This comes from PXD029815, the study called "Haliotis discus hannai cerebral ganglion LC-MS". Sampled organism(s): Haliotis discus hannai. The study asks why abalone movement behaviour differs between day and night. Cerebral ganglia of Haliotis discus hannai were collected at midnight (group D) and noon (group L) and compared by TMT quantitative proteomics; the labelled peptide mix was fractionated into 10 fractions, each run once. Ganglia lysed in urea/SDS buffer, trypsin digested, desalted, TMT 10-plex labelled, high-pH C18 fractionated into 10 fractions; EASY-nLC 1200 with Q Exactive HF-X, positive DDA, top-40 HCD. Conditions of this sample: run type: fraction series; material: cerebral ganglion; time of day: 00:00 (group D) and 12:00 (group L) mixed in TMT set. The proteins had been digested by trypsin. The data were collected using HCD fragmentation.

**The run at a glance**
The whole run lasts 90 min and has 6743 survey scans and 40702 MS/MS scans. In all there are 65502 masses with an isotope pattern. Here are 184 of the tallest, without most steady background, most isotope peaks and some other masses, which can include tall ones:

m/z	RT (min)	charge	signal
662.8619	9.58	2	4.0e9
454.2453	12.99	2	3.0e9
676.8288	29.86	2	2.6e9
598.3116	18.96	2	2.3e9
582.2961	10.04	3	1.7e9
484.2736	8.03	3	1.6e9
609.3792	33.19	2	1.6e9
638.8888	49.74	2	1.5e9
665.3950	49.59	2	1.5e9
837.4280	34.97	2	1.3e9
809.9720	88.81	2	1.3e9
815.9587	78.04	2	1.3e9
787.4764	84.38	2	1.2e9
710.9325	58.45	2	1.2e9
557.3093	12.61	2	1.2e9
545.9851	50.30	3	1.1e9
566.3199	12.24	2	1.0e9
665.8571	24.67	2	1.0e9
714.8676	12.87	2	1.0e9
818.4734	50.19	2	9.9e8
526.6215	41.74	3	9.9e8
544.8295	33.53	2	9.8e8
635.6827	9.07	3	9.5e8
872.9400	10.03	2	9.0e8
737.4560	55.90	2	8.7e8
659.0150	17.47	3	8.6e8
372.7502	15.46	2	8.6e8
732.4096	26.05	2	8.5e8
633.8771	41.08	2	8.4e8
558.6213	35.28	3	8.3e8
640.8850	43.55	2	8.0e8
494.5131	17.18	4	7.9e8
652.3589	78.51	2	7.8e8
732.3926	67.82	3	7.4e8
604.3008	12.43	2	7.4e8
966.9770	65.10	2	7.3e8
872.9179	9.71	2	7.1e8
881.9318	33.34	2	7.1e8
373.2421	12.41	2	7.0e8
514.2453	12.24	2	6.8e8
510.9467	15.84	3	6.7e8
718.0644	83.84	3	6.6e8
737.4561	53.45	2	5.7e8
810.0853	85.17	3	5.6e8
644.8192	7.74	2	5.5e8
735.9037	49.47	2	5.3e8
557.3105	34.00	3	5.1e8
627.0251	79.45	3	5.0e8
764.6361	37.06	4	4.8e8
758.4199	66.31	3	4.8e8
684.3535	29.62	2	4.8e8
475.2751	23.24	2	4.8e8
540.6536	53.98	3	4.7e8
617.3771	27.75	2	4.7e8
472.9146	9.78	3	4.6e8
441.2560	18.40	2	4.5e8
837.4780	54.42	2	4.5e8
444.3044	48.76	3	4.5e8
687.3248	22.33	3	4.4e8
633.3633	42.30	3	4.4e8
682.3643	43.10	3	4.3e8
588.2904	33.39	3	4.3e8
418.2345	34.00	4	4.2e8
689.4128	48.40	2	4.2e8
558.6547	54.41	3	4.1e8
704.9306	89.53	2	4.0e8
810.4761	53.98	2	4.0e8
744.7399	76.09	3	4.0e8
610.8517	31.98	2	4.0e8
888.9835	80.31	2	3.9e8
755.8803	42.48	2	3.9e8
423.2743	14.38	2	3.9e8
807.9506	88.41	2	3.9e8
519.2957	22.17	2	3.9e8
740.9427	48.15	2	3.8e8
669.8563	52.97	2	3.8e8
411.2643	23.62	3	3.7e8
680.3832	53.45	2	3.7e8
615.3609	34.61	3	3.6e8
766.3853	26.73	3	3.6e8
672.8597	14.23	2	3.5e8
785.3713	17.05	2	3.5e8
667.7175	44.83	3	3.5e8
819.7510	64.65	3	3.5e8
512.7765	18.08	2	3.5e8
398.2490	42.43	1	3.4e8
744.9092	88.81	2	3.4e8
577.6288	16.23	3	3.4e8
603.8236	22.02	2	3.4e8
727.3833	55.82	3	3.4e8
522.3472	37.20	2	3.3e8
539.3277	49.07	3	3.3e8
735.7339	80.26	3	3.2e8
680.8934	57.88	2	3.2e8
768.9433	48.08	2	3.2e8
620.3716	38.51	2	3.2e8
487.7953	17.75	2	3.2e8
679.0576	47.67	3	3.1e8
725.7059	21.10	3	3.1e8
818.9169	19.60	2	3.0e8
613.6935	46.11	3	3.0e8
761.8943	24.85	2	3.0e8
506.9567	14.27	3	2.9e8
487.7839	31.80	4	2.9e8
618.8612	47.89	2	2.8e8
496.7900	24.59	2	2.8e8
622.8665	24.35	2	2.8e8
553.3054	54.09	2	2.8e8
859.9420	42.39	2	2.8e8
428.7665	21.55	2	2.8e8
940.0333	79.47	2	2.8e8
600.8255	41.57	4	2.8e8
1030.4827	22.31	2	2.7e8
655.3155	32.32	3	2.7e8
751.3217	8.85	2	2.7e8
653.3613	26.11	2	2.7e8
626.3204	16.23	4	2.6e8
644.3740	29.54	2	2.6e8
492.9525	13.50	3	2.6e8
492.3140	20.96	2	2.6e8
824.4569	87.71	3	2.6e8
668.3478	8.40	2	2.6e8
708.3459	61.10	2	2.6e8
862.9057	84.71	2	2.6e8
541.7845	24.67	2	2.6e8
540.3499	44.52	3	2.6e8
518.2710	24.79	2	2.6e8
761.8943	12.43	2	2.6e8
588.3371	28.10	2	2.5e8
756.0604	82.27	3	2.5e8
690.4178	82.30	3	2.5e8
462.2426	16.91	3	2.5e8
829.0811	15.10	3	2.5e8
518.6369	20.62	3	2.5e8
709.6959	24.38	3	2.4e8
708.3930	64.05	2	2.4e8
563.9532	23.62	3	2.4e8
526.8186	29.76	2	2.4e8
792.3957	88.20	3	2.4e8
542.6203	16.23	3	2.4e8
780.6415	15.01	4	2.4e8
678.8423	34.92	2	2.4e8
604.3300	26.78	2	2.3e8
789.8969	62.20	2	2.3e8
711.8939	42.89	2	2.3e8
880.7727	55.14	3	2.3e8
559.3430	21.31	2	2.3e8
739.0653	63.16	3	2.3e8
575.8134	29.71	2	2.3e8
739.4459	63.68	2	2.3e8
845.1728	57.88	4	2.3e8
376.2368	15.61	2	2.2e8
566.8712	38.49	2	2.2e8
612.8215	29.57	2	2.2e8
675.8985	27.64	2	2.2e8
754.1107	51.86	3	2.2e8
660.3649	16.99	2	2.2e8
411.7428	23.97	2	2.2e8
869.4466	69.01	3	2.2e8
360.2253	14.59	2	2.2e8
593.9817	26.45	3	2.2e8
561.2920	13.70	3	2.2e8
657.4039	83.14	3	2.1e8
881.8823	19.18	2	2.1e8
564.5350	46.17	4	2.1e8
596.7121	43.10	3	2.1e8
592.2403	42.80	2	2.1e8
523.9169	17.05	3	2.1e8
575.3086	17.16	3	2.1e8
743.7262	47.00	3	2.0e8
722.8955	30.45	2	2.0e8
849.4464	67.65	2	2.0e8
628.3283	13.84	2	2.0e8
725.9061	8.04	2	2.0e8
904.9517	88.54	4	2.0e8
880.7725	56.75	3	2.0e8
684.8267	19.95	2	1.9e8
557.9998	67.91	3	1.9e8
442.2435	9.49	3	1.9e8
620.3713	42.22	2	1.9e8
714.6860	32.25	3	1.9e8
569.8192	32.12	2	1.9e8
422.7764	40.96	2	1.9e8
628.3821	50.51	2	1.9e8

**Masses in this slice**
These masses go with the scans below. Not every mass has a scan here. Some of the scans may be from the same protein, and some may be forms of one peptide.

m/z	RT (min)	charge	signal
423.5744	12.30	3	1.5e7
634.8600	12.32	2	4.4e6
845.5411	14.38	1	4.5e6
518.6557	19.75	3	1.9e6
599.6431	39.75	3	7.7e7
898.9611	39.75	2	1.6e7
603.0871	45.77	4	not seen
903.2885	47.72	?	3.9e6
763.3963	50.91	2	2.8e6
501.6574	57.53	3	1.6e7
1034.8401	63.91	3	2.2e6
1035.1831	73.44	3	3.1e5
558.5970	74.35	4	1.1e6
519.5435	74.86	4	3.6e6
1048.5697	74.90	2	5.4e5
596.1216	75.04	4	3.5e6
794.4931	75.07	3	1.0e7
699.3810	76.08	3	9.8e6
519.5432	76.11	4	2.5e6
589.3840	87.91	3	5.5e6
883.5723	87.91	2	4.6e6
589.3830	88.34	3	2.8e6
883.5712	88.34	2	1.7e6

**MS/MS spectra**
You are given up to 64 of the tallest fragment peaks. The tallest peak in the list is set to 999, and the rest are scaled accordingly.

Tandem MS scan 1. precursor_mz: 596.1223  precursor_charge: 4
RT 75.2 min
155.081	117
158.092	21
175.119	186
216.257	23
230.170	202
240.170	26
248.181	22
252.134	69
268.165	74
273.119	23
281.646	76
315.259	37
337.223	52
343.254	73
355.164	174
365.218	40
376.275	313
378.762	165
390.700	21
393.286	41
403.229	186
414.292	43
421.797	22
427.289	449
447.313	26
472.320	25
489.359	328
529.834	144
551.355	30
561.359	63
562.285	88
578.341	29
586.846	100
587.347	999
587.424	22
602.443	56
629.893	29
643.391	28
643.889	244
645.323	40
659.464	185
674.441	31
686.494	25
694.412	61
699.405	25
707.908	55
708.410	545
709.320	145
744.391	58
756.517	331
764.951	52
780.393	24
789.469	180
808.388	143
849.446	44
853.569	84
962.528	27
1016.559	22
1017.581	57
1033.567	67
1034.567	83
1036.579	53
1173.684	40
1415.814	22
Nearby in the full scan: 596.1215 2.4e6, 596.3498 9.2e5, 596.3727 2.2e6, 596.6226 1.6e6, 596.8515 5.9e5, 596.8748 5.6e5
Call: [+229.1629]-K[+229.1629]VVGTDDIELPPGILK[+229.1629]
Conf.: confident, 99%
Assignments: 155.081 int(PG), 230.170 tag ion, 252.134 int(PPG), 268.165 int(PGI), 365.218 int(LPPG), 376.275 y1, 378.762 y5^2, 393.286 b3^2, 421.797 b4^2, 427.289 y6^2, 472.320 b5^2, 489.359 y2, 529.834 b6^2, 578.341 b7-H2O^2, 587.347 b7^2, 587.424 b1, 602.443 y3, 643.889 b8^2, 659.464 y4, 686.494 b2, 699.405 b9-H2O^2, 708.410 b9^2, 756.517 y5, 764.951 b10^2, 853.569 y6, 1173.684 b7, 1415.814 b9

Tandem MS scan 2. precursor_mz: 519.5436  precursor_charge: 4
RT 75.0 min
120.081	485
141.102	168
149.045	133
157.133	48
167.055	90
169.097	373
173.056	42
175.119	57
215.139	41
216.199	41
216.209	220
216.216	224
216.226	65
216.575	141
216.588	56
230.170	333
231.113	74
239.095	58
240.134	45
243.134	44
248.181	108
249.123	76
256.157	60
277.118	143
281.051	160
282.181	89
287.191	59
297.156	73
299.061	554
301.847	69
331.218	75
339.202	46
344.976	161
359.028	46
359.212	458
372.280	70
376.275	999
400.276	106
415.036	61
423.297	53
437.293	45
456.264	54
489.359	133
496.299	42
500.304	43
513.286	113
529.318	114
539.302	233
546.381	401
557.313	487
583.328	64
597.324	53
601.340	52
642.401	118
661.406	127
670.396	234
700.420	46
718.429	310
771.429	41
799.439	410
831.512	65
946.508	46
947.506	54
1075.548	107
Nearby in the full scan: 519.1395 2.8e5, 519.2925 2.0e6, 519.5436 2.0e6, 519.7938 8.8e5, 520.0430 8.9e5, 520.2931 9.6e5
Call: [+229.1629]-EPTIEFEPALGDGLK[+229.1629] isolated at M+1
Conf.: confident, 99%
Assignments: 120.081 F immonium, 141.102 int(PA-CO), 169.097 int(PA), 173.056 int(GD), 215.139 int(TI), 230.170 tag ion, 243.134 int(IE), 249.123 int(EF-CO), 277.118 int(EF), 282.181 int(PAL), 331.218 a1, 339.202 int(PALG), 359.212 b1, 376.275 y1, 456.264 b2, 489.359 y2, 500.304 y8^2, 529.318 a3, 539.302 b3-H2O, 546.381 y3, 557.313 b3, 642.401 a4, 661.406 y4, 670.396 b4, 700.420 y5-H2O, 718.429 y5, 799.439 b5, 831.512 y6, 946.508 b6, 947.506 b6+i, 1075.548 b7

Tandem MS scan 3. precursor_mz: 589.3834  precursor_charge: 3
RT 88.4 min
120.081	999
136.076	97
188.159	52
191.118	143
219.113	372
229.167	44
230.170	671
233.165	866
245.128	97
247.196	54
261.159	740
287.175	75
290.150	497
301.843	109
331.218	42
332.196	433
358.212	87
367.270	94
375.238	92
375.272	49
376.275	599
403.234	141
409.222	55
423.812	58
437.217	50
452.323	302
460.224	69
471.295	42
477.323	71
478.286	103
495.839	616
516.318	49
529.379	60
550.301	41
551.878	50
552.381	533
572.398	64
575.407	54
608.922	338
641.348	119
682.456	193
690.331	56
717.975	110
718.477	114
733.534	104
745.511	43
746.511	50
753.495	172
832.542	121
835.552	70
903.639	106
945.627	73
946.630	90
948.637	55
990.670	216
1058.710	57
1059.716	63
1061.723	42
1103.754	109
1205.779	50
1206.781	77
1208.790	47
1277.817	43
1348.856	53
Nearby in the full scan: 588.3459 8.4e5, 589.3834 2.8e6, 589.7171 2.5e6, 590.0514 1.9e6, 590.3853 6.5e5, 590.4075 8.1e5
Call: IFAAFLLSGIK[+229.1629]K[+229.1629]
Conf.: confident, 99%
Assignments: 120.081 F immonium, 191.118 int(FA-CO), 219.113 int(FA), 230.170 tag ion, 233.165 a2, 261.159 b2, 290.150 int(FAA), 332.196 b3, 367.270 y2^2, 375.238 a4, 376.275 y1, 403.234 b4, 423.812 y3^2, 437.217 int(FAAF), 452.323 y4^2, 495.839 y5^2, 550.301 b5, 552.381 y6^2, 608.922 y7^2, 682.456 y8^2, 717.975 y9^2, 718.477 y9^2+i, 733.534 y2, 753.495 y10^2, 903.639 y4, 990.670 y5, 1103.754 y6

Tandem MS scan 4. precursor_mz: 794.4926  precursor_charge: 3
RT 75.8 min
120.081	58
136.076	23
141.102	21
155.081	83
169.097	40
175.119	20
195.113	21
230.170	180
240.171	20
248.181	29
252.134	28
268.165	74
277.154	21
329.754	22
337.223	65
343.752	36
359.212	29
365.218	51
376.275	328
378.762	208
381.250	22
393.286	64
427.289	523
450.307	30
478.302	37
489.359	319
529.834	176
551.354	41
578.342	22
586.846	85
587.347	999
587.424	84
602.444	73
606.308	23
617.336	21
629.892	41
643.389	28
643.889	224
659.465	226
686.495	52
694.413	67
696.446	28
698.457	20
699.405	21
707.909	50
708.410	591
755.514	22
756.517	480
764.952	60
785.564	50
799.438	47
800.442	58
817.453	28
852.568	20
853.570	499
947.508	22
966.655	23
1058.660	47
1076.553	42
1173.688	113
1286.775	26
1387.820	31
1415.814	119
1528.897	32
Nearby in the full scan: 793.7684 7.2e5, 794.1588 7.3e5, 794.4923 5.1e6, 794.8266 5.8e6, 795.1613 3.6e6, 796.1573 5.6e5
The same neutral mass as scan 1, in a different charge state. Recurring here: scan 1's y1, y2, y3, y4, y5, y5^2, y6 and y6^2.
Call: [+229.1629]-K[+229.1629]VVGTDDIELPPGILK[+229.1629]
Conf.: confident, 99%
Assignments: 155.081 int(PG), 195.113 int(PP), 230.170 tag ion, 252.134 int(PPG), 268.165 int(PGI), 343.752 b2^2, 365.218 int(LPPG), 376.275 y1, 378.762 y5^2, 381.250 int(PGIL), 393.286 b3^2, 427.289 y6^2, 478.302 int(PPGIL), 489.359 y2, 529.834 b6^2, 578.342 b7-H2O^2, 587.347 b7^2, 587.424 b1, 602.444 y3, 643.889 b8^2, 659.465 y4, 686.495 b2, 699.405 b9-H2O^2, 708.410 b9^2, 756.517 y5, 764.952 b10^2, 785.564 b3, 853.570 y6, 966.655 y7, 1058.660 b6, 1173.688 b7, 1286.775 b8, 1387.820 a9, 1415.814 b9, 1528.897 b10

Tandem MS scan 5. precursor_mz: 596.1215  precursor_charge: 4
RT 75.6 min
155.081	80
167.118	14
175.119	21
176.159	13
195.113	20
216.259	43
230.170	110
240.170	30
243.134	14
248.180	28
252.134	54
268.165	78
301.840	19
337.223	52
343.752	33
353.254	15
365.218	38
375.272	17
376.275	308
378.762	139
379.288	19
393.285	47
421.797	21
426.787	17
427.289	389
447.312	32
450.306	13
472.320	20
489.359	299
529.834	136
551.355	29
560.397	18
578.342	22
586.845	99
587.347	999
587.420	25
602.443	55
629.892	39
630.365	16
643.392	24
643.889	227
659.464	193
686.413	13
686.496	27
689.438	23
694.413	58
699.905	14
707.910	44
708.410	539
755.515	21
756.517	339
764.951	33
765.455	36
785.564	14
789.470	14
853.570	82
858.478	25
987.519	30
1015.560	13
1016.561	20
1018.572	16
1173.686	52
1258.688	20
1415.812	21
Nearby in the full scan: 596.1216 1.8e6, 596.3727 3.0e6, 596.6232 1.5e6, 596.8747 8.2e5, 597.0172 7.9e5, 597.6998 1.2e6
The same neutral mass as scan 4, at another charge and at about the same time. The peaks in common include that scan's y1, y2, y3, y4, y5, y5^2, y6 and y6^2.
Call: [+229.1629]-K[+229.1629]VVGTDDIELPPGILK[+229.1629]
Conf.: confident, 99%
Assignments: 155.081 int(PG), 167.118 int(PP-CO), 195.113 int(PP), 230.170 tag ion, 243.134 int(IE), 252.134 int(PPG), 268.165 int(PGI), 343.752 b2^2, 365.218 int(LPPG), 376.275 y1, 378.762 y5^2, 393.285 b3^2, 421.797 b4^2, 427.289 y6^2, 472.320 b5^2, 489.359 y2, 529.834 b6^2, 578.342 b7-H2O^2, 587.347 b7^2, 602.443 y3, 643.889 b8^2, 659.464 y4, 686.496 b2, 708.410 b9^2, 756.517 y5, 764.951 b10^2, 765.455 b10^2+i, 785.564 b3, 853.570 y6, 1173.686 b7, 1415.812 b9

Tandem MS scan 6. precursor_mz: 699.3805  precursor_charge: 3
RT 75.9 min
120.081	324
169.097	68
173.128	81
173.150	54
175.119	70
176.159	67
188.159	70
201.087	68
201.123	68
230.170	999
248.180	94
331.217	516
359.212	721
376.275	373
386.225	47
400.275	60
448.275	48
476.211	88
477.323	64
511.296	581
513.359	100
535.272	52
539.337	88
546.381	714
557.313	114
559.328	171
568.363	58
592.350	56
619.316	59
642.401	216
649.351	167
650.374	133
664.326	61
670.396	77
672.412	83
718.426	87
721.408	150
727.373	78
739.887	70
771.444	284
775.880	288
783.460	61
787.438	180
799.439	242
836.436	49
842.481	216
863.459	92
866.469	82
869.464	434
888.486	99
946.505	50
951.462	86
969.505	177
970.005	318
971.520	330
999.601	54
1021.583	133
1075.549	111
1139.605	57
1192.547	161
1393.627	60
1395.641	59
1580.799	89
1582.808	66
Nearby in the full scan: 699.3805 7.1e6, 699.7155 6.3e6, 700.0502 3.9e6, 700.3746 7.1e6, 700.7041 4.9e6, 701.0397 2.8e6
Call: not identified

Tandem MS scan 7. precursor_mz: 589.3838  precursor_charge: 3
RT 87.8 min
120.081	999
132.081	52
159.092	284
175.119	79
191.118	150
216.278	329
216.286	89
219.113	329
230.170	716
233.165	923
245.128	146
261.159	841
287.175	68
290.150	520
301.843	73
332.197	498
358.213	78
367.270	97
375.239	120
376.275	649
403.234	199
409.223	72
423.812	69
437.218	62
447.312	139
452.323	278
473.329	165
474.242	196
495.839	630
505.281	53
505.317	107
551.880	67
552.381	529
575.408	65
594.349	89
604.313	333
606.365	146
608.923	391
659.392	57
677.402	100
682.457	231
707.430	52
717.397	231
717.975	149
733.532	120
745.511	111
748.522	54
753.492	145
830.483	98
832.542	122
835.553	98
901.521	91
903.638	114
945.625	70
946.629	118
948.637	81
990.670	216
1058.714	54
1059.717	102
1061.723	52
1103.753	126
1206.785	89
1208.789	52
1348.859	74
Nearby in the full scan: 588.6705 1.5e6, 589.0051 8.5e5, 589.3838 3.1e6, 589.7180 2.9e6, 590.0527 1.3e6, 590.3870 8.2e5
The same precursor as scan 3. The peaks in common include scan 3's y5, y5^2, y6, y6^2, y7^2, y8^2, y9^2 and y10^2.
Call: IFAAFLLSGIK[+229.1629]K[+229.1629]
Conf.: confident, 99%
Assignments: 120.081 F immonium, 191.118 int(FA-CO), 219.113 int(FA), 230.170 tag ion, 233.165 a2, 261.159 b2, 290.150 int(FAA), 332.197 b3, 367.270 y2^2, 375.239 a4, 376.275 y1, 403.234 b4, 423.812 y3^2, 437.218 int(FAAF), 452.323 y4^2, 495.839 y5^2, 552.381 y6^2, 608.923 y7^2, 682.457 y8^2, 717.975 y9^2, 733.532 y2, 753.492 y10^2, 903.638 y4, 990.670 y5, 1103.753 y6

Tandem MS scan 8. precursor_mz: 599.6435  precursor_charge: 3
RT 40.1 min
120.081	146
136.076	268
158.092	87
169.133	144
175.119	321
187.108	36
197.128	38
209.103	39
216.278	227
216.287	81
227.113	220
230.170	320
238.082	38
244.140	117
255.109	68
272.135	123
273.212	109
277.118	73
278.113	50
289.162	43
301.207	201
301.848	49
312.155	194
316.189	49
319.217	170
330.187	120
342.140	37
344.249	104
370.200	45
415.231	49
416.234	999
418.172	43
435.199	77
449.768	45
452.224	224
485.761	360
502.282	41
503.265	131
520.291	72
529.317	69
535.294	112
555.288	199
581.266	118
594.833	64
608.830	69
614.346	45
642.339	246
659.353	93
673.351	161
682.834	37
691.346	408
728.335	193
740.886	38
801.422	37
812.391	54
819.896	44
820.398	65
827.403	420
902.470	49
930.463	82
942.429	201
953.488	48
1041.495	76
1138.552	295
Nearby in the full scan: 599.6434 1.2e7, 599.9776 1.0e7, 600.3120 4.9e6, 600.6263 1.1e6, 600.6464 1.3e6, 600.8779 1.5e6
Call: [+229.1629]-AN[+0.9840]SRPVDVFEYNR
Conf.: confident, 99%
Assignments: 120.081 F immonium, 136.076 Y immonium, 158.092 y1-NH3, 169.133 int(PV-CO), 175.119 y1, 197.128 int(PV), 230.170 tag ion, 244.140 int(SR), 272.135 y2-NH3, 273.212 a1, 277.118 int(FE), 278.113 int(YN), 289.162 y2, 301.207 b1, 312.155 int(PVD), 330.187 b4^2, 370.200 b5-NH3^2, 416.234 b2, 435.199 y3-NH3, 452.224 y3, 485.761 b7^2, 503.265 b3, 535.294 b8^2, 581.266 y4, 608.830 b9^2, 642.339 b4-NH3, 673.351 b10^2, 682.834 y11-NH3^2, 691.346 y11^2, 728.335 y5, 827.403 y6, 942.429 y7, 953.488 b7-NH3, 1041.495 y8, 1138.552 y9

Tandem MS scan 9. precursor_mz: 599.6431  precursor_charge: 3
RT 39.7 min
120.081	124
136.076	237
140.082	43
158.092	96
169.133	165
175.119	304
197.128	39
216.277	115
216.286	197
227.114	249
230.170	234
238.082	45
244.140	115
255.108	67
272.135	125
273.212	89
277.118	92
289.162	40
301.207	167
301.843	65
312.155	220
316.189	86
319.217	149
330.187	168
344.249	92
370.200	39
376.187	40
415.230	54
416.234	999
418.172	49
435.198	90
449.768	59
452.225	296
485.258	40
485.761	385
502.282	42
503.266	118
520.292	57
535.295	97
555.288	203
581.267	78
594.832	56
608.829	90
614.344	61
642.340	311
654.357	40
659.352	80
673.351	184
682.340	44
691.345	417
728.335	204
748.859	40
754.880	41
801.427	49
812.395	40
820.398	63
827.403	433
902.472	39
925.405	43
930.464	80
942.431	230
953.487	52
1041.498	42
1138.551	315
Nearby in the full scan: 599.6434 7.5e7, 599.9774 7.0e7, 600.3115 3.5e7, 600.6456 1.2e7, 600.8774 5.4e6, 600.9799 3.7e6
The same precursor as scan 8 and at about the same time. Shared peaks include scan 8's y3, y4, y5, y6, y7, y8, y9 and y11^2.
Call: [+229.1629]-AN[+0.9840]SRPVDVFEYNR
Conf.: confident, 99%
Assignments: 120.081 F immonium, 136.076 Y immonium, 158.092 y1-NH3, 169.133 int(PV-CO), 175.119 y1, 197.128 int(PV), 230.170 tag ion, 244.140 int(SR), 272.135 y2-NH3, 273.212 a1, 277.118 int(FE), 289.162 y2, 301.207 b1, 312.155 int(PVD), 330.187 b4^2, 370.200 b5-NH3^2, 376.187 int(VFE), 416.234 b2, 435.198 y3-NH3, 452.225 y3, 485.258 b3-H2O, 485.761 b7^2, 503.266 b3, 535.295 b8^2, 581.267 y4, 608.829 b9^2, 642.340 b4-NH3, 673.351 b10^2, 682.340 y11-H2O^2, 691.345 y11^2, 728.335 y5, 748.859 y12^2, 754.880 b11^2, 827.403 y6, 925.405 y7-NH3, 942.431 y7, 953.487 b7-NH3, 1041.498 y8, 1138.551 y9

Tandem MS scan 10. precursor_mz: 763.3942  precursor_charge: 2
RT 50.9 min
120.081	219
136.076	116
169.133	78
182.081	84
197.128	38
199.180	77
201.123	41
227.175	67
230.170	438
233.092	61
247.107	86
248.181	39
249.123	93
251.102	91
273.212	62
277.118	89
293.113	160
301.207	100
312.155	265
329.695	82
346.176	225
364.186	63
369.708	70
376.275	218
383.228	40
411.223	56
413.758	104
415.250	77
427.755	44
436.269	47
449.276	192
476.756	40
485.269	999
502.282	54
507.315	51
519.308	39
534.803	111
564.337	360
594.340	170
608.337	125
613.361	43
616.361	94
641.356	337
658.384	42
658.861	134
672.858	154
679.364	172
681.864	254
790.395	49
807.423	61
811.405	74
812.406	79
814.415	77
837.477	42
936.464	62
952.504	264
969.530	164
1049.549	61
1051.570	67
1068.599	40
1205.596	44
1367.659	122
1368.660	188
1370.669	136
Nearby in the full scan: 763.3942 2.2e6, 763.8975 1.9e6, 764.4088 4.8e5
Call: [+229.1629]-ANSRPVDVFEY
Conf.: confident, 99%
Assignments: 120.081 F immonium, 136.076 Y immonium, 169.133 int(PV-CO), 182.081 y1, 197.128 int(PV), 230.170 tag ion, 249.123 int(FE-CO), 273.212 a1, 277.118 int(FE), 293.113 y2-H2O, 301.207 b1, 312.155 int(PVD), 369.708 b5-NH3^2, 411.223 int(PVDV), 415.250 b2, 427.755 b6^2, 476.756 b7-NH3^2, 485.269 b7^2, 502.282 b3, 534.803 b8^2, 608.337 b9^2, 641.356 b4-NH3, 658.384 b4, 672.858 b10^2, 837.477 b6-NH3, 952.504 b7-NH3, 969.530 b7, 1051.570 b8-NH3, 1068.599 b8

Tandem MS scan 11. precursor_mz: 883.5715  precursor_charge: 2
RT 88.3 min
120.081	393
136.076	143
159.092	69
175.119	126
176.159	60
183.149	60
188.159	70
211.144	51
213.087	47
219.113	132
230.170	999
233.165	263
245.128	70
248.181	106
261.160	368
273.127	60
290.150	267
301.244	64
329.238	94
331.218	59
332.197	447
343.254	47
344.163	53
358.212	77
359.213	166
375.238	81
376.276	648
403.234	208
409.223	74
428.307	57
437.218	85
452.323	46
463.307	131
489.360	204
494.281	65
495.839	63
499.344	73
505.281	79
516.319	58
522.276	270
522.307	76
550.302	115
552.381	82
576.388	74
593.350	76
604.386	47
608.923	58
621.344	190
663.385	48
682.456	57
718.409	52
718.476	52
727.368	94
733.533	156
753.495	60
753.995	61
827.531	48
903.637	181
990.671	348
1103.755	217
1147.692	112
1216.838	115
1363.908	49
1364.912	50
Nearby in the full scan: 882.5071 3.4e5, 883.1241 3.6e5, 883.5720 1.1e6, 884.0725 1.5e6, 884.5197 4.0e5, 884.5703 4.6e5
Same neutral mass as scan 3, at another charge and at about the same time. Shared peaks include that scan's y2, y4, y5, y6, y6^2, y7^2, y8^2 and y10^2.
Call: IFAAFLLSGIK[+229.1629]K[+229.1629]
Conf.: confident, 99%
Assignments: 120.081 F immonium, 219.113 int(FA), 230.170 tag ion, 233.165 a2, 261.160 b2, 290.150 int(FAA), 332.197 b3, 375.238 a4, 376.276 y1, 403.234 b4, 437.218 int(FAAF), 522.307 a5, 550.302 b5, 552.381 y6^2, 608.923 y7^2, 663.385 b6, 682.456 y8^2, 733.533 y2, 753.495 y10^2, 753.995 y10^2+i, 903.637 y4, 990.671 y5, 1103.755 y6, 1216.838 y7, 1363.908 y8, 1364.912 y8+i

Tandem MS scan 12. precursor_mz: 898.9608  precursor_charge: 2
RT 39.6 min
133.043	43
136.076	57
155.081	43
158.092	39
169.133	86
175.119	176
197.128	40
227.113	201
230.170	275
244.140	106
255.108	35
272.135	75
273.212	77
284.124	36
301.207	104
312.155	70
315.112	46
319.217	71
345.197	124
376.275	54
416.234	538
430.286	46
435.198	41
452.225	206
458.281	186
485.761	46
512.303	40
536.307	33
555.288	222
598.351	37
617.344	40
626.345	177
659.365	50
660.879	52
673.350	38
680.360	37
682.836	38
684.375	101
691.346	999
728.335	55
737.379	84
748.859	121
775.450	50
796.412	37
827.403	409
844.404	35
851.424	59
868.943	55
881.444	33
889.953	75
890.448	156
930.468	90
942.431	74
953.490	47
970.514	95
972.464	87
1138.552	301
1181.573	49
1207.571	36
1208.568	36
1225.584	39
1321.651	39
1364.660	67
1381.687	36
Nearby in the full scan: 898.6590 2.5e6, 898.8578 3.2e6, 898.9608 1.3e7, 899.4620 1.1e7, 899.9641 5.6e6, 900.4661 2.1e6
The same neutral mass as scan 9, at another charge and at about the same time. Shared peaks include scan 9's y1, y3, y5, y6, y7, y9, y11^2 and y12^2.
Call: [+229.1629]-AN[+0.9840]SRPVDVFEYNR
Conf.: confident, 99%
Assignments: 136.076 Y immonium, 158.092 y1-NH3, 169.133 int(PV-CO), 175.119 y1, 197.128 int(PV), 230.170 tag ion, 244.140 int(SR), 272.135 y2-NH3, 273.212 a1, 301.207 b1, 312.155 int(PVD), 416.234 b2, 435.198 y3-NH3, 452.225 y3, 485.761 b7^2, 659.365 b4, 673.350 b10^2, 682.836 y11-NH3^2, 691.346 y11^2, 728.335 y5, 748.859 y12^2, 827.403 y6, 889.953 prec-H2O^2, 890.448 prec-NH3^2, 942.431 y7, 953.490 b7-NH3, 970.514 b7, 1138.552 y9, 1364.660 y11-NH3, 1381.687 y11

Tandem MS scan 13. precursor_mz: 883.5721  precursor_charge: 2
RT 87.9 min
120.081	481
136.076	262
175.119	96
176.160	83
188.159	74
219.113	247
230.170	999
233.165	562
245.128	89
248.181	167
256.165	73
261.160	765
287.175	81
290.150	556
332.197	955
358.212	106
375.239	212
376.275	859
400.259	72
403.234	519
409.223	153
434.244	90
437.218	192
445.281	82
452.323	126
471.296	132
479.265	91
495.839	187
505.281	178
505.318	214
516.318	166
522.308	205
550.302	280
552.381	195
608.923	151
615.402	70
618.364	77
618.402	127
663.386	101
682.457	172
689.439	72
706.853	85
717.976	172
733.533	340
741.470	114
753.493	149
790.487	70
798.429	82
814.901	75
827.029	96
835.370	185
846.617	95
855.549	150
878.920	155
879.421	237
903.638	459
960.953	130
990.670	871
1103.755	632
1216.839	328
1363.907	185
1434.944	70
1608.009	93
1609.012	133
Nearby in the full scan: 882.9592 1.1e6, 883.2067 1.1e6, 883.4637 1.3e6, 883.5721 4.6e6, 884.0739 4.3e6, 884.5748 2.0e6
Same neutral mass as scan 7, at another charge and at about the same time. Recurring here: that scan's y4, y5, y6, y6^2, y7^2, y8^2, y9^2 and y10^2.
Call: IFAAFLLSGIK[+229.1629]K[+229.1629]
Conf.: confident, 99%
Assignments: 120.081 F immonium, 219.113 int(FA), 230.170 tag ion, 233.165 a2, 261.160 b2, 290.150 int(FAA), 332.197 b3, 375.239 a4, 376.275 y1, 403.234 b4, 437.218 int(FAAF), 445.281 int(AFLL), 522.308 a5, 550.302 b5, 552.381 y6^2, 608.923 y7^2, 615.402 int(SGIK[+229.1629]), 663.386 b6, 682.457 y8^2, 717.976 y9^2, 733.533 y2, 753.493 y10^2, 827.029 y11^2, 846.617 y3, 903.638 y4, 990.670 y5, 1103.755 y6, 1216.839 y7, 1363.907 y8, 1434.944 y9

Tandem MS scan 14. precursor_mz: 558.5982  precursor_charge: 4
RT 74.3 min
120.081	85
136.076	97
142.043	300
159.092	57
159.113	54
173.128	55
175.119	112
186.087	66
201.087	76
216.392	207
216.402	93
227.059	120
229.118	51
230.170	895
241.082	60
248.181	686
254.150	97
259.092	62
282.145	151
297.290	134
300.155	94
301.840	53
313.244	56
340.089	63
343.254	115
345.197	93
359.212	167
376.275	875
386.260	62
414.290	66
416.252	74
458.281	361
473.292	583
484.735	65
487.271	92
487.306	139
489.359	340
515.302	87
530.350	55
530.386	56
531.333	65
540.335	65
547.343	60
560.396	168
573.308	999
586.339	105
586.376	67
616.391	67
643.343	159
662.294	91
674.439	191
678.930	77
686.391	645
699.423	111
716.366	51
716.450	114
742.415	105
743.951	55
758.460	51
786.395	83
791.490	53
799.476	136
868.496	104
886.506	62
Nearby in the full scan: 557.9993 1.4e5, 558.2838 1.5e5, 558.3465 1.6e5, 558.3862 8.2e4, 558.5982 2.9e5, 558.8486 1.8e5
Call: [+229.1629]-EVDLLSLK[+229.1629]EANAIK[+229.1629] isolated at M+1
Conf.: confident, 99%
Assignments: 186.087 int(AN), 201.087 int(EA), 229.118 int(DL), 230.170 tag ion, 359.212 b1, 376.275 y1, 458.281 b2, 487.306 int(K[+229.1629]E), 489.359 y2, 560.396 y3, 573.308 b3, 616.391 y7^2, 674.439 y4, 678.930 b8^2, 686.391 b4, 716.450 y9^2, 799.476 b5, 868.496 b6-H2O, 886.506 b6

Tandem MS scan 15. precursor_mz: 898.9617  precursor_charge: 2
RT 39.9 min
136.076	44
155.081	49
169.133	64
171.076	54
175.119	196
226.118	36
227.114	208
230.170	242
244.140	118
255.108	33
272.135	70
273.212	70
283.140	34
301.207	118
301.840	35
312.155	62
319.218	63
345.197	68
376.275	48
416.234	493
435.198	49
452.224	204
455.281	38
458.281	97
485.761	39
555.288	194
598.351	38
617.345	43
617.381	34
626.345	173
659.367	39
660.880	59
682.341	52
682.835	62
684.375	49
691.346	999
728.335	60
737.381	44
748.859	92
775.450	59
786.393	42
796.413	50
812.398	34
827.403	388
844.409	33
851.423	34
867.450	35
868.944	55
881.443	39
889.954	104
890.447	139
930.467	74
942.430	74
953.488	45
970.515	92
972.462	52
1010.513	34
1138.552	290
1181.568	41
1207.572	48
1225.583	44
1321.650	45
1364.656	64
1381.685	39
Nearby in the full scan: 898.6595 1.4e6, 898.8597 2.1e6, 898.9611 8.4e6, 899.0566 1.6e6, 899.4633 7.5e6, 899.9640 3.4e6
The same neutral mass as scan 8, at another charge and at about the same time. Shared peaks include scan 8's b7^2, y1, y3, y5, y6, y7, y9 and y11^2.
Call: [+229.1629]-AN[+0.9840]SRPVDVFEYNR
Conf.: confident, 99%
Assignments: 136.076 Y immonium, 175.119 y1, 230.170 tag ion, 244.140 int(SR), 272.135 y2-NH3, 273.212 a1, 301.207 b1, 312.155 int(PVD), 416.234 b2, 435.198 y3-NH3, 452.224 y3, 485.761 b7^2, 659.367 b4, 682.341 y11-H2O^2, 682.835 y11-NH3^2, 691.346 y11^2, 728.335 y5, 748.859 y12^2, 827.403 y6, 889.954 prec-H2O^2, 890.447 prec-NH3^2, 942.430 y7, 953.488 b7-NH3, 970.515 b7, 1138.552 y9, 1364.656 y11-NH3, 1381.685 y11

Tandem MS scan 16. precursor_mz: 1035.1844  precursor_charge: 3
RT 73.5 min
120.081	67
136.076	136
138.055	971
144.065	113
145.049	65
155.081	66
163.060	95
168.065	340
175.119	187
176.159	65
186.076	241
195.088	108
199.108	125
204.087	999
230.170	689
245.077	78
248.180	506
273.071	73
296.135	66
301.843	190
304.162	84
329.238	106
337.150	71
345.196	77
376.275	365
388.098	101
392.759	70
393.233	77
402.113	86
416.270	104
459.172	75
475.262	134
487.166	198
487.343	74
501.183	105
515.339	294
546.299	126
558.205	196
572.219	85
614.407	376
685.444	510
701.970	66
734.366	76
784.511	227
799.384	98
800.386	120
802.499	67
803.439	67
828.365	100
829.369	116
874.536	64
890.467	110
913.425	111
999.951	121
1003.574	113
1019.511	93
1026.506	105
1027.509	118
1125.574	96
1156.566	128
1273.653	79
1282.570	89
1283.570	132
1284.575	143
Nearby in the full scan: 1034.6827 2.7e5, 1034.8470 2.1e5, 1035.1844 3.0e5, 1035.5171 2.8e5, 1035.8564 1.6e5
Call: [+229.1629]-YQYDNLVFHGHTIPELDHM[+15.9949]LEER isolated at M+2
Conf.: tentative, 45%
Alternative assignments: [+229.1629]-YQYDNLVFHGHTIP[+15.9949]ELDHMLEER isolated at M+2 [doubtful, 10%]
Too few site-determining ions to place the modification firmly.
Assignments (top candidate): 120.081 F immonium, 136.076 Y immonium, 175.119 y1, 230.170 tag ion, 304.162 y2, 393.233 b1, 799.384 b4, 800.386 b4+i, 913.425 b5, 1026.506 b6, 1027.509 b6+i, 1125.574 b7, 1284.575 y10

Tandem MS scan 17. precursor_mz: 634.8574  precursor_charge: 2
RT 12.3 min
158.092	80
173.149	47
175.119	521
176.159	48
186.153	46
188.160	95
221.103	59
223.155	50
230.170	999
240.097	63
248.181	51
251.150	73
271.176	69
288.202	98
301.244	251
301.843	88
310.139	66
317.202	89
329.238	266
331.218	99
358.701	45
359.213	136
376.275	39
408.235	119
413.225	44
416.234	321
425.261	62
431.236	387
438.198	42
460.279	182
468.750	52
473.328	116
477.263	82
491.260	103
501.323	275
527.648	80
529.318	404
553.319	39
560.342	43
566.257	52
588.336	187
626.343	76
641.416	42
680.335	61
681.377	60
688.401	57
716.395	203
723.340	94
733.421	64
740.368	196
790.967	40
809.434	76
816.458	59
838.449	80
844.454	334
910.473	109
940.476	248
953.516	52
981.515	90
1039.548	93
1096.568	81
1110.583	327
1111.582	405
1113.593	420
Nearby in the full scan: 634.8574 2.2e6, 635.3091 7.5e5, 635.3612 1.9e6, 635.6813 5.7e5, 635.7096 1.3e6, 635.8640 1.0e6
Call: [+229.1629]-VMQQQHLR
Conf.: confident, 99%
Assignments: 158.092 y1-NH3, 175.119 y1, 230.170 tag ion, 271.176 y2-NH3, 288.202 y2, 301.244 a1, 329.238 b1, 408.235 y3-NH3, 425.261 y3, 460.279 b2, 491.260 b6^2, 553.319 y4, 560.342 a3, 588.336 b3, 626.343 prec-NH3^2, 681.377 y5, 688.401 a4, 716.395 b4, 809.434 y6, 816.458 a5, 844.454 b5, 940.476 y7, 953.516 a6, 981.515 b6

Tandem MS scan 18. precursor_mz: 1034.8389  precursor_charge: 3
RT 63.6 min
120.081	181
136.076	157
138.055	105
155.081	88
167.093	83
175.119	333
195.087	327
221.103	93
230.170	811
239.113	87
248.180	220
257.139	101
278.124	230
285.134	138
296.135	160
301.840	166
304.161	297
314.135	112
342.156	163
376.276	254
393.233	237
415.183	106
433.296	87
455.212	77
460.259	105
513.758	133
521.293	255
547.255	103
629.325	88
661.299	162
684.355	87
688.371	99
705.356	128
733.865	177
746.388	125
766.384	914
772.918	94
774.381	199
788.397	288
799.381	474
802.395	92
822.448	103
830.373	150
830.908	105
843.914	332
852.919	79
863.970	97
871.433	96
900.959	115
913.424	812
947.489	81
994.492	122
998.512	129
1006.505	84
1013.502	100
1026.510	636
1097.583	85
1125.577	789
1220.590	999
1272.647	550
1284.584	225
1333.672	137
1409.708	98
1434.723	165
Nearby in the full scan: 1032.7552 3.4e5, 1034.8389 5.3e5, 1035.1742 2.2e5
Call: [+229.1629]-YQYDNLVFHGHTIPELDHM[+15.9949]LEER isolated at M+1
Conf.: fairly confident, 95%
Assignments: 120.081 F immonium, 136.076 Y immonium, 167.093 int(HG-CO), 175.119 y1, 195.087 int(HG), 221.103 int(HT-H2O), 230.170 tag ion, 239.113 int(HT), 257.139 int(FH-CO), 278.124 int(GHT-H2O), 285.134 int(FH), 296.135 int(GHT), 304.161 y2, 342.156 int(FHG), 393.233 b1, 455.212 int(PELD), 521.293 b2, 629.325 y5-CH4SO, 684.355 b3, 705.356 b9^2, 733.865 b10^2, 766.384 y6-CH4SO, 799.381 b4, 802.395 b11^2, 843.914 b12-H2O^2, 852.919 b12^2, 913.424 b5, 994.492 y8-CH4SO, 998.512 a6, 1013.502 b15-H2O^2, 1026.510 b6, 1097.583 a7, 1125.577 b7, 1220.590 y10-CH4SO, 1272.647 b8, 1284.584 y10, 1333.672 y11-CH4SO, 1409.708 b9, 1434.723 y12-CH4SO

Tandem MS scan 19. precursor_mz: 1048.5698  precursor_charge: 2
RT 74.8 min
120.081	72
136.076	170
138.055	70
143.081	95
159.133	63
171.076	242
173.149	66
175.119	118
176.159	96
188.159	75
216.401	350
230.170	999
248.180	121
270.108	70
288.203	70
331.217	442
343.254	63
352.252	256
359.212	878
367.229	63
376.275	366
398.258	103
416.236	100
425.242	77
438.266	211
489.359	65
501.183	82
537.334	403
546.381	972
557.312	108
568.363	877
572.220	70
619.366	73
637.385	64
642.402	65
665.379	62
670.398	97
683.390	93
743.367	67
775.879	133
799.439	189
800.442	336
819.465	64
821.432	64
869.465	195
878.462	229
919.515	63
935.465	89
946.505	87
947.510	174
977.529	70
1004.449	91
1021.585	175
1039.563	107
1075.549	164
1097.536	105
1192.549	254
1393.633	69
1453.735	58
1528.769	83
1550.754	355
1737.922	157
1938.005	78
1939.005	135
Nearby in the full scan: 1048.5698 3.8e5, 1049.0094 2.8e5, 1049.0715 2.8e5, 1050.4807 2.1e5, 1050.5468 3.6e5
Call: unknown

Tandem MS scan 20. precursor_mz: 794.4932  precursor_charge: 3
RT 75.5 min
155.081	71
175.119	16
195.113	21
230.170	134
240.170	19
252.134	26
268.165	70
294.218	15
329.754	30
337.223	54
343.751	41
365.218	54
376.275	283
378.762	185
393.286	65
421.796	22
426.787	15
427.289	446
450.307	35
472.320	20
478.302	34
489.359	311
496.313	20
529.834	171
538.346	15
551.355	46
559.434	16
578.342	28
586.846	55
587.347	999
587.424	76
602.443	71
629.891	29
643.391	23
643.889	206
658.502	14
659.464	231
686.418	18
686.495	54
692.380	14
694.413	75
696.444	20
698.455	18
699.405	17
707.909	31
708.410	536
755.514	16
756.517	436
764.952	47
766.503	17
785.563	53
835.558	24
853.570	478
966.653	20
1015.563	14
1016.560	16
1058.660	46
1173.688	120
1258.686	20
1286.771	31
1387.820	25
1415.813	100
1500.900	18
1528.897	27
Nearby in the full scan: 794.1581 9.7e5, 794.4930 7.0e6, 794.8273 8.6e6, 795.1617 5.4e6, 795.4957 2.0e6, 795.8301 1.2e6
Same neutral mass as scan 5, at another charge and at about the same time. Shared peaks include that scan's y1, y2, y3, y4, y5, y5^2, y6 and y6^2.
Call: [+229.1629]-K[+229.1629]VVGTDDIELPPGILK[+229.1629]
Conf.: confident, 99%
Assignments: 155.081 int(PG), 195.113 int(PP), 230.170 tag ion, 252.134 int(PPG), 268.165 int(PGI), 294.218 b1^2, 343.751 b2^2, 365.218 int(LPPG), 376.275 y1, 378.762 y5^2, 393.286 b3^2, 421.796 b4^2, 427.289 y6^2, 472.320 b5^2, 478.302 int(PPGIL), 489.359 y2, 529.834 b6^2, 559.434 a1, 578.342 b7-H2O^2, 587.347 b7^2, 587.424 b1, 602.443 y3, 643.889 b8^2, 658.502 a2, 659.464 y4, 686.495 b2, 699.405 b9-H2O^2, 708.410 b9^2, 756.517 y5, 764.952 b10^2, 785.563 b3, 853.570 y6, 966.653 y7, 1058.660 b6, 1173.688 b7, 1286.771 b8, 1387.820 a9, 1415.813 b9, 1500.900 a10, 1528.897 b10

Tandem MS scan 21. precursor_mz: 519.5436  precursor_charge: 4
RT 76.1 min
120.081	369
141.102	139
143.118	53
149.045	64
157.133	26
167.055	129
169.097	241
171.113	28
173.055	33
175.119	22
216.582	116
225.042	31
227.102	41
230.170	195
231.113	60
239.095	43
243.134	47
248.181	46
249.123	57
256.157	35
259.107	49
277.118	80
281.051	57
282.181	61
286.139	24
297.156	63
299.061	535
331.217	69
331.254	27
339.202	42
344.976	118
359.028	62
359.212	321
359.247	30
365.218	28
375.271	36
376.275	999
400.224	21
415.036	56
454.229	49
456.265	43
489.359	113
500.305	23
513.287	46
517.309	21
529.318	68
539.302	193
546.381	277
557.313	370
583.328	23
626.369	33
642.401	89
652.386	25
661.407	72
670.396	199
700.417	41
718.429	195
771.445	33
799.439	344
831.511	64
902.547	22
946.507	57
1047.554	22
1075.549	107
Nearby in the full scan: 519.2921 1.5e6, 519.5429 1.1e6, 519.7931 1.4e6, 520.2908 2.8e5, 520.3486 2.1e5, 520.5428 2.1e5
Call: [+229.1629]-EPTIEFEPALGDGLK[+229.1629] isolated at M+1
Conf.: confident, 99%
Assignments: 120.081 F immonium, 141.102 int(PA-CO), 143.118 int(LG-CO), 169.097 int(PA), 171.113 int(LG), 173.055 int(GD), 227.102 int(EP), 230.170 tag ion, 243.134 int(IE), 249.123 int(EF-CO), 259.107 int(EF-H2O), 277.118 int(EF), 282.181 int(PAL), 286.139 int(LGD), 331.217 a1, 339.202 int(PALG), 359.212 b1, 359.247 y1-NH3, 376.275 y1, 454.229 int(PALGD), 456.265 b2, 489.359 y2, 500.305 y8^2, 529.318 a3, 539.302 b3-H2O, 546.381 y3, 557.313 b3, 642.401 a4, 652.386 b4-H2O, 661.407 y4, 670.396 b4, 700.417 y5-H2O, 718.429 y5, 771.445 a5, 799.439 b5, 831.511 y6, 902.547 y7, 946.507 b6, 1047.554 a7, 1075.549 b7

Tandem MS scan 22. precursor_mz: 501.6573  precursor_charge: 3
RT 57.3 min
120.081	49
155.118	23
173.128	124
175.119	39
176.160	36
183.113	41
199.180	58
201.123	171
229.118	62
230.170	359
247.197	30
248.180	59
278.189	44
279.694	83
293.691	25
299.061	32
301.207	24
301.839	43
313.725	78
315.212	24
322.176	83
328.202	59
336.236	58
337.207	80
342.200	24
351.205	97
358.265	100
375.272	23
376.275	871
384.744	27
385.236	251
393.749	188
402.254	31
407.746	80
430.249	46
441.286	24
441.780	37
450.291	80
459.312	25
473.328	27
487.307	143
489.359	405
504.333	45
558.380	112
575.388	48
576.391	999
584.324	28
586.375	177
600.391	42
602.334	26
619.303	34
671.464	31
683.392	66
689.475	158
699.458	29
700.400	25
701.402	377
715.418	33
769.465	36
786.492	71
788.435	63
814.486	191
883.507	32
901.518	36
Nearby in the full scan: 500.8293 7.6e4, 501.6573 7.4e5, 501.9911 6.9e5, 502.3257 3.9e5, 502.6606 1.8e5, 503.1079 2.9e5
Call: K[+229.1629]EVDLLSLK[+229.1629]
Conf.: leaning, 80%
Alternative assignments: [+229.1629]-KEVDLLSLK[+229.1629] [doubtful, 15%]
Too few site-determining ions to place the modification firmly.
Assignments (top candidate): 173.128 int(LS-CO), 183.113 int(LS-H2O), 201.123 int(LS), 229.118 int(EV), 230.170 tag ion, 279.694 y3-H2O^2, 293.691 b3^2, 336.236 y4-H2O^2, 342.200 b4-H2O^2, 351.205 b4^2, 358.265 y1-H2O, 376.275 y1, 407.746 b5^2, 450.291 y6-H2O^2, 459.312 a2, 487.307 b2, 489.359 y2, 558.380 a3, 576.391 y3, 586.375 b3, 671.464 y4-H2O, 683.392 b4-H2O, 689.475 y4, 701.402 b4, 786.492 a5, 814.486 b5

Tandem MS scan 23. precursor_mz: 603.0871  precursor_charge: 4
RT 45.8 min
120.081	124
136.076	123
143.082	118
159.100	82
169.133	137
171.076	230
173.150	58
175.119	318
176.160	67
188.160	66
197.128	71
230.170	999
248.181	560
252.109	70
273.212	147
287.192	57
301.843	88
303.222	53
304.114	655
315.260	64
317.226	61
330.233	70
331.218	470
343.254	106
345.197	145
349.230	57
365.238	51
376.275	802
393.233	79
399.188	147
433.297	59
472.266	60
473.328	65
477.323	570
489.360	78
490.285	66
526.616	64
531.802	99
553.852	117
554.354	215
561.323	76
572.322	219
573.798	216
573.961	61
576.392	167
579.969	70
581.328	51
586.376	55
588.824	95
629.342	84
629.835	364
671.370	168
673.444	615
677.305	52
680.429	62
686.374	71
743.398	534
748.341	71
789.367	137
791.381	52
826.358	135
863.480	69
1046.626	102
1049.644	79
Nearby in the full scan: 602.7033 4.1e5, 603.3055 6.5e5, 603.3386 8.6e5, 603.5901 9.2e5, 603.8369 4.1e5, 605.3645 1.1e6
Call: [+229.1629]-TPLRPFSDN[+0.9840]INHNPVTK[+229.1629]
Conf.: fairly confident, 90%
Alternative assignments: [+229.1629]-TPLRPFSDNIN[+0.9840]HNPVTK[+229.1629] [doubtful, 10%]
Too few site-determining ions to place the modification firmly.
Assignments (top candidate): 120.081 F immonium, 230.170 tag ion, 303.222 a1, 331.218 b1, 349.230 b4^2, 376.275 y1, 477.323 y2, 572.322 b8^2, 576.392 y3, 629.835 b9^2, 673.444 y4, 680.429 b4-NH3, 686.374 b10^2, 743.398 b11^2

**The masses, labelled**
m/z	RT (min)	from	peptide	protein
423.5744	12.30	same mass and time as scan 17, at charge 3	[+229.1629]-VMQQQHLR	Hemocyanin type 1 (A0A7R6RYX0)
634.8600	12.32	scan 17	[+229.1629]-VMQQQHLR	Hemocyanin type 1 (A0A7R6RYX0)
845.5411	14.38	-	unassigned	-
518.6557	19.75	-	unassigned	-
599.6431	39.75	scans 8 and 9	[+229.1629]-AN[+0.9840]SRPVDVFEYNR	Hemocyanin type 1 (A0A7R6RYX0)
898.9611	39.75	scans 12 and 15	[+229.1629]-AN[+0.9840]SRPVDVFEYNR	Hemocyanin type 1 (A0A7R6RYX0)
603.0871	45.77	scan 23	[+229.1629]-TPLRPFSDN[+0.9840]INHNPVTK[+229.1629] (site uncertain)	Hemocyanin type 1 (A0A7R6RYX0)
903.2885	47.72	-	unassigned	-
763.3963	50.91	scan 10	[+229.1629]-ANSRPVDVFEY	Hemocyanin type 1 (A0A7R6RYX0)
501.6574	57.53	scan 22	K[+229.1629]EVDLLSLK[+229.1629] (site uncertain)	Hemocyanin type 1 (A0A7R6RYX0)
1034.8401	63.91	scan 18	[+229.1629]-YQYDNLVFHGHTIPELDHM[+15.9949]LEER isolated at M+1	Hemocyanin type 1 (A0A7R6RYX0)
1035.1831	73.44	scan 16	[+229.1629]-YQYDNLVFHGHTIPELDHM[+15.9949]LEER isolated at M+2 (only a guess)	Hemocyanin type 1 (A0A7R6RYX0), if the peptide is right
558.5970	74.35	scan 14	[+229.1629]-EVDLLSLK[+229.1629]EANAIK[+229.1629] isolated at M+1	Hemocyanin type 1 (A0A7R6RYX0)
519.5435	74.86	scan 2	[+229.1629]-EPTIEFEPALGDGLK[+229.1629] isolated at M+1	Hemocyanin type 1 (A0A7R6RYX0)
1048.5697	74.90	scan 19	unassigned	-
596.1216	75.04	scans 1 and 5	[+229.1629]-K[+229.1629]VVGTDDIELPPGILK[+229.1629]	Hemocyanin type 1 (A0A7R6RYX0)
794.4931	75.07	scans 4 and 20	[+229.1629]-K[+229.1629]VVGTDDIELPPGILK[+229.1629]	Hemocyanin type 1 (A0A7R6RYX0)
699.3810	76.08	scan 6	unassigned	-
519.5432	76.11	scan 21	[+229.1629]-EPTIEFEPALGDGLK[+229.1629] isolated at M+1	Hemocyanin type 1 (A0A7R6RYX0)
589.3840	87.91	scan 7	IFAAFLLSGIK[+229.1629]K[+229.1629]	Hemocyanin type 1 (A0A7R6RYX0)
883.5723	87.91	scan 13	IFAAFLLSGIK[+229.1629]K[+229.1629]	Hemocyanin type 1 (A0A7R6RYX0)
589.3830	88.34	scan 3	IFAAFLLSGIK[+229.1629]K[+229.1629]	Hemocyanin type 1 (A0A7R6RYX0)
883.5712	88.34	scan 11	IFAAFLLSGIK[+229.1629]K[+229.1629]	Hemocyanin type 1 (A0A7R6RYX0)

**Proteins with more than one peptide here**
- Scans 1, 2, 3, 4, 5, 7, 8, 9, 10, 11, 12, 13, 14, 15, 17, 18, 20, 21, 22 and 23: 10 peptides of Hemocyanin type 1 (A0A7R6RYX0, Haliotis discus). These scans cover residues 2753-2782, 2785-2807, 2813-2824, 2869-2876, 2886-2916 and 2933-2947 of its 3420 residues. Scan 16 may belong here too.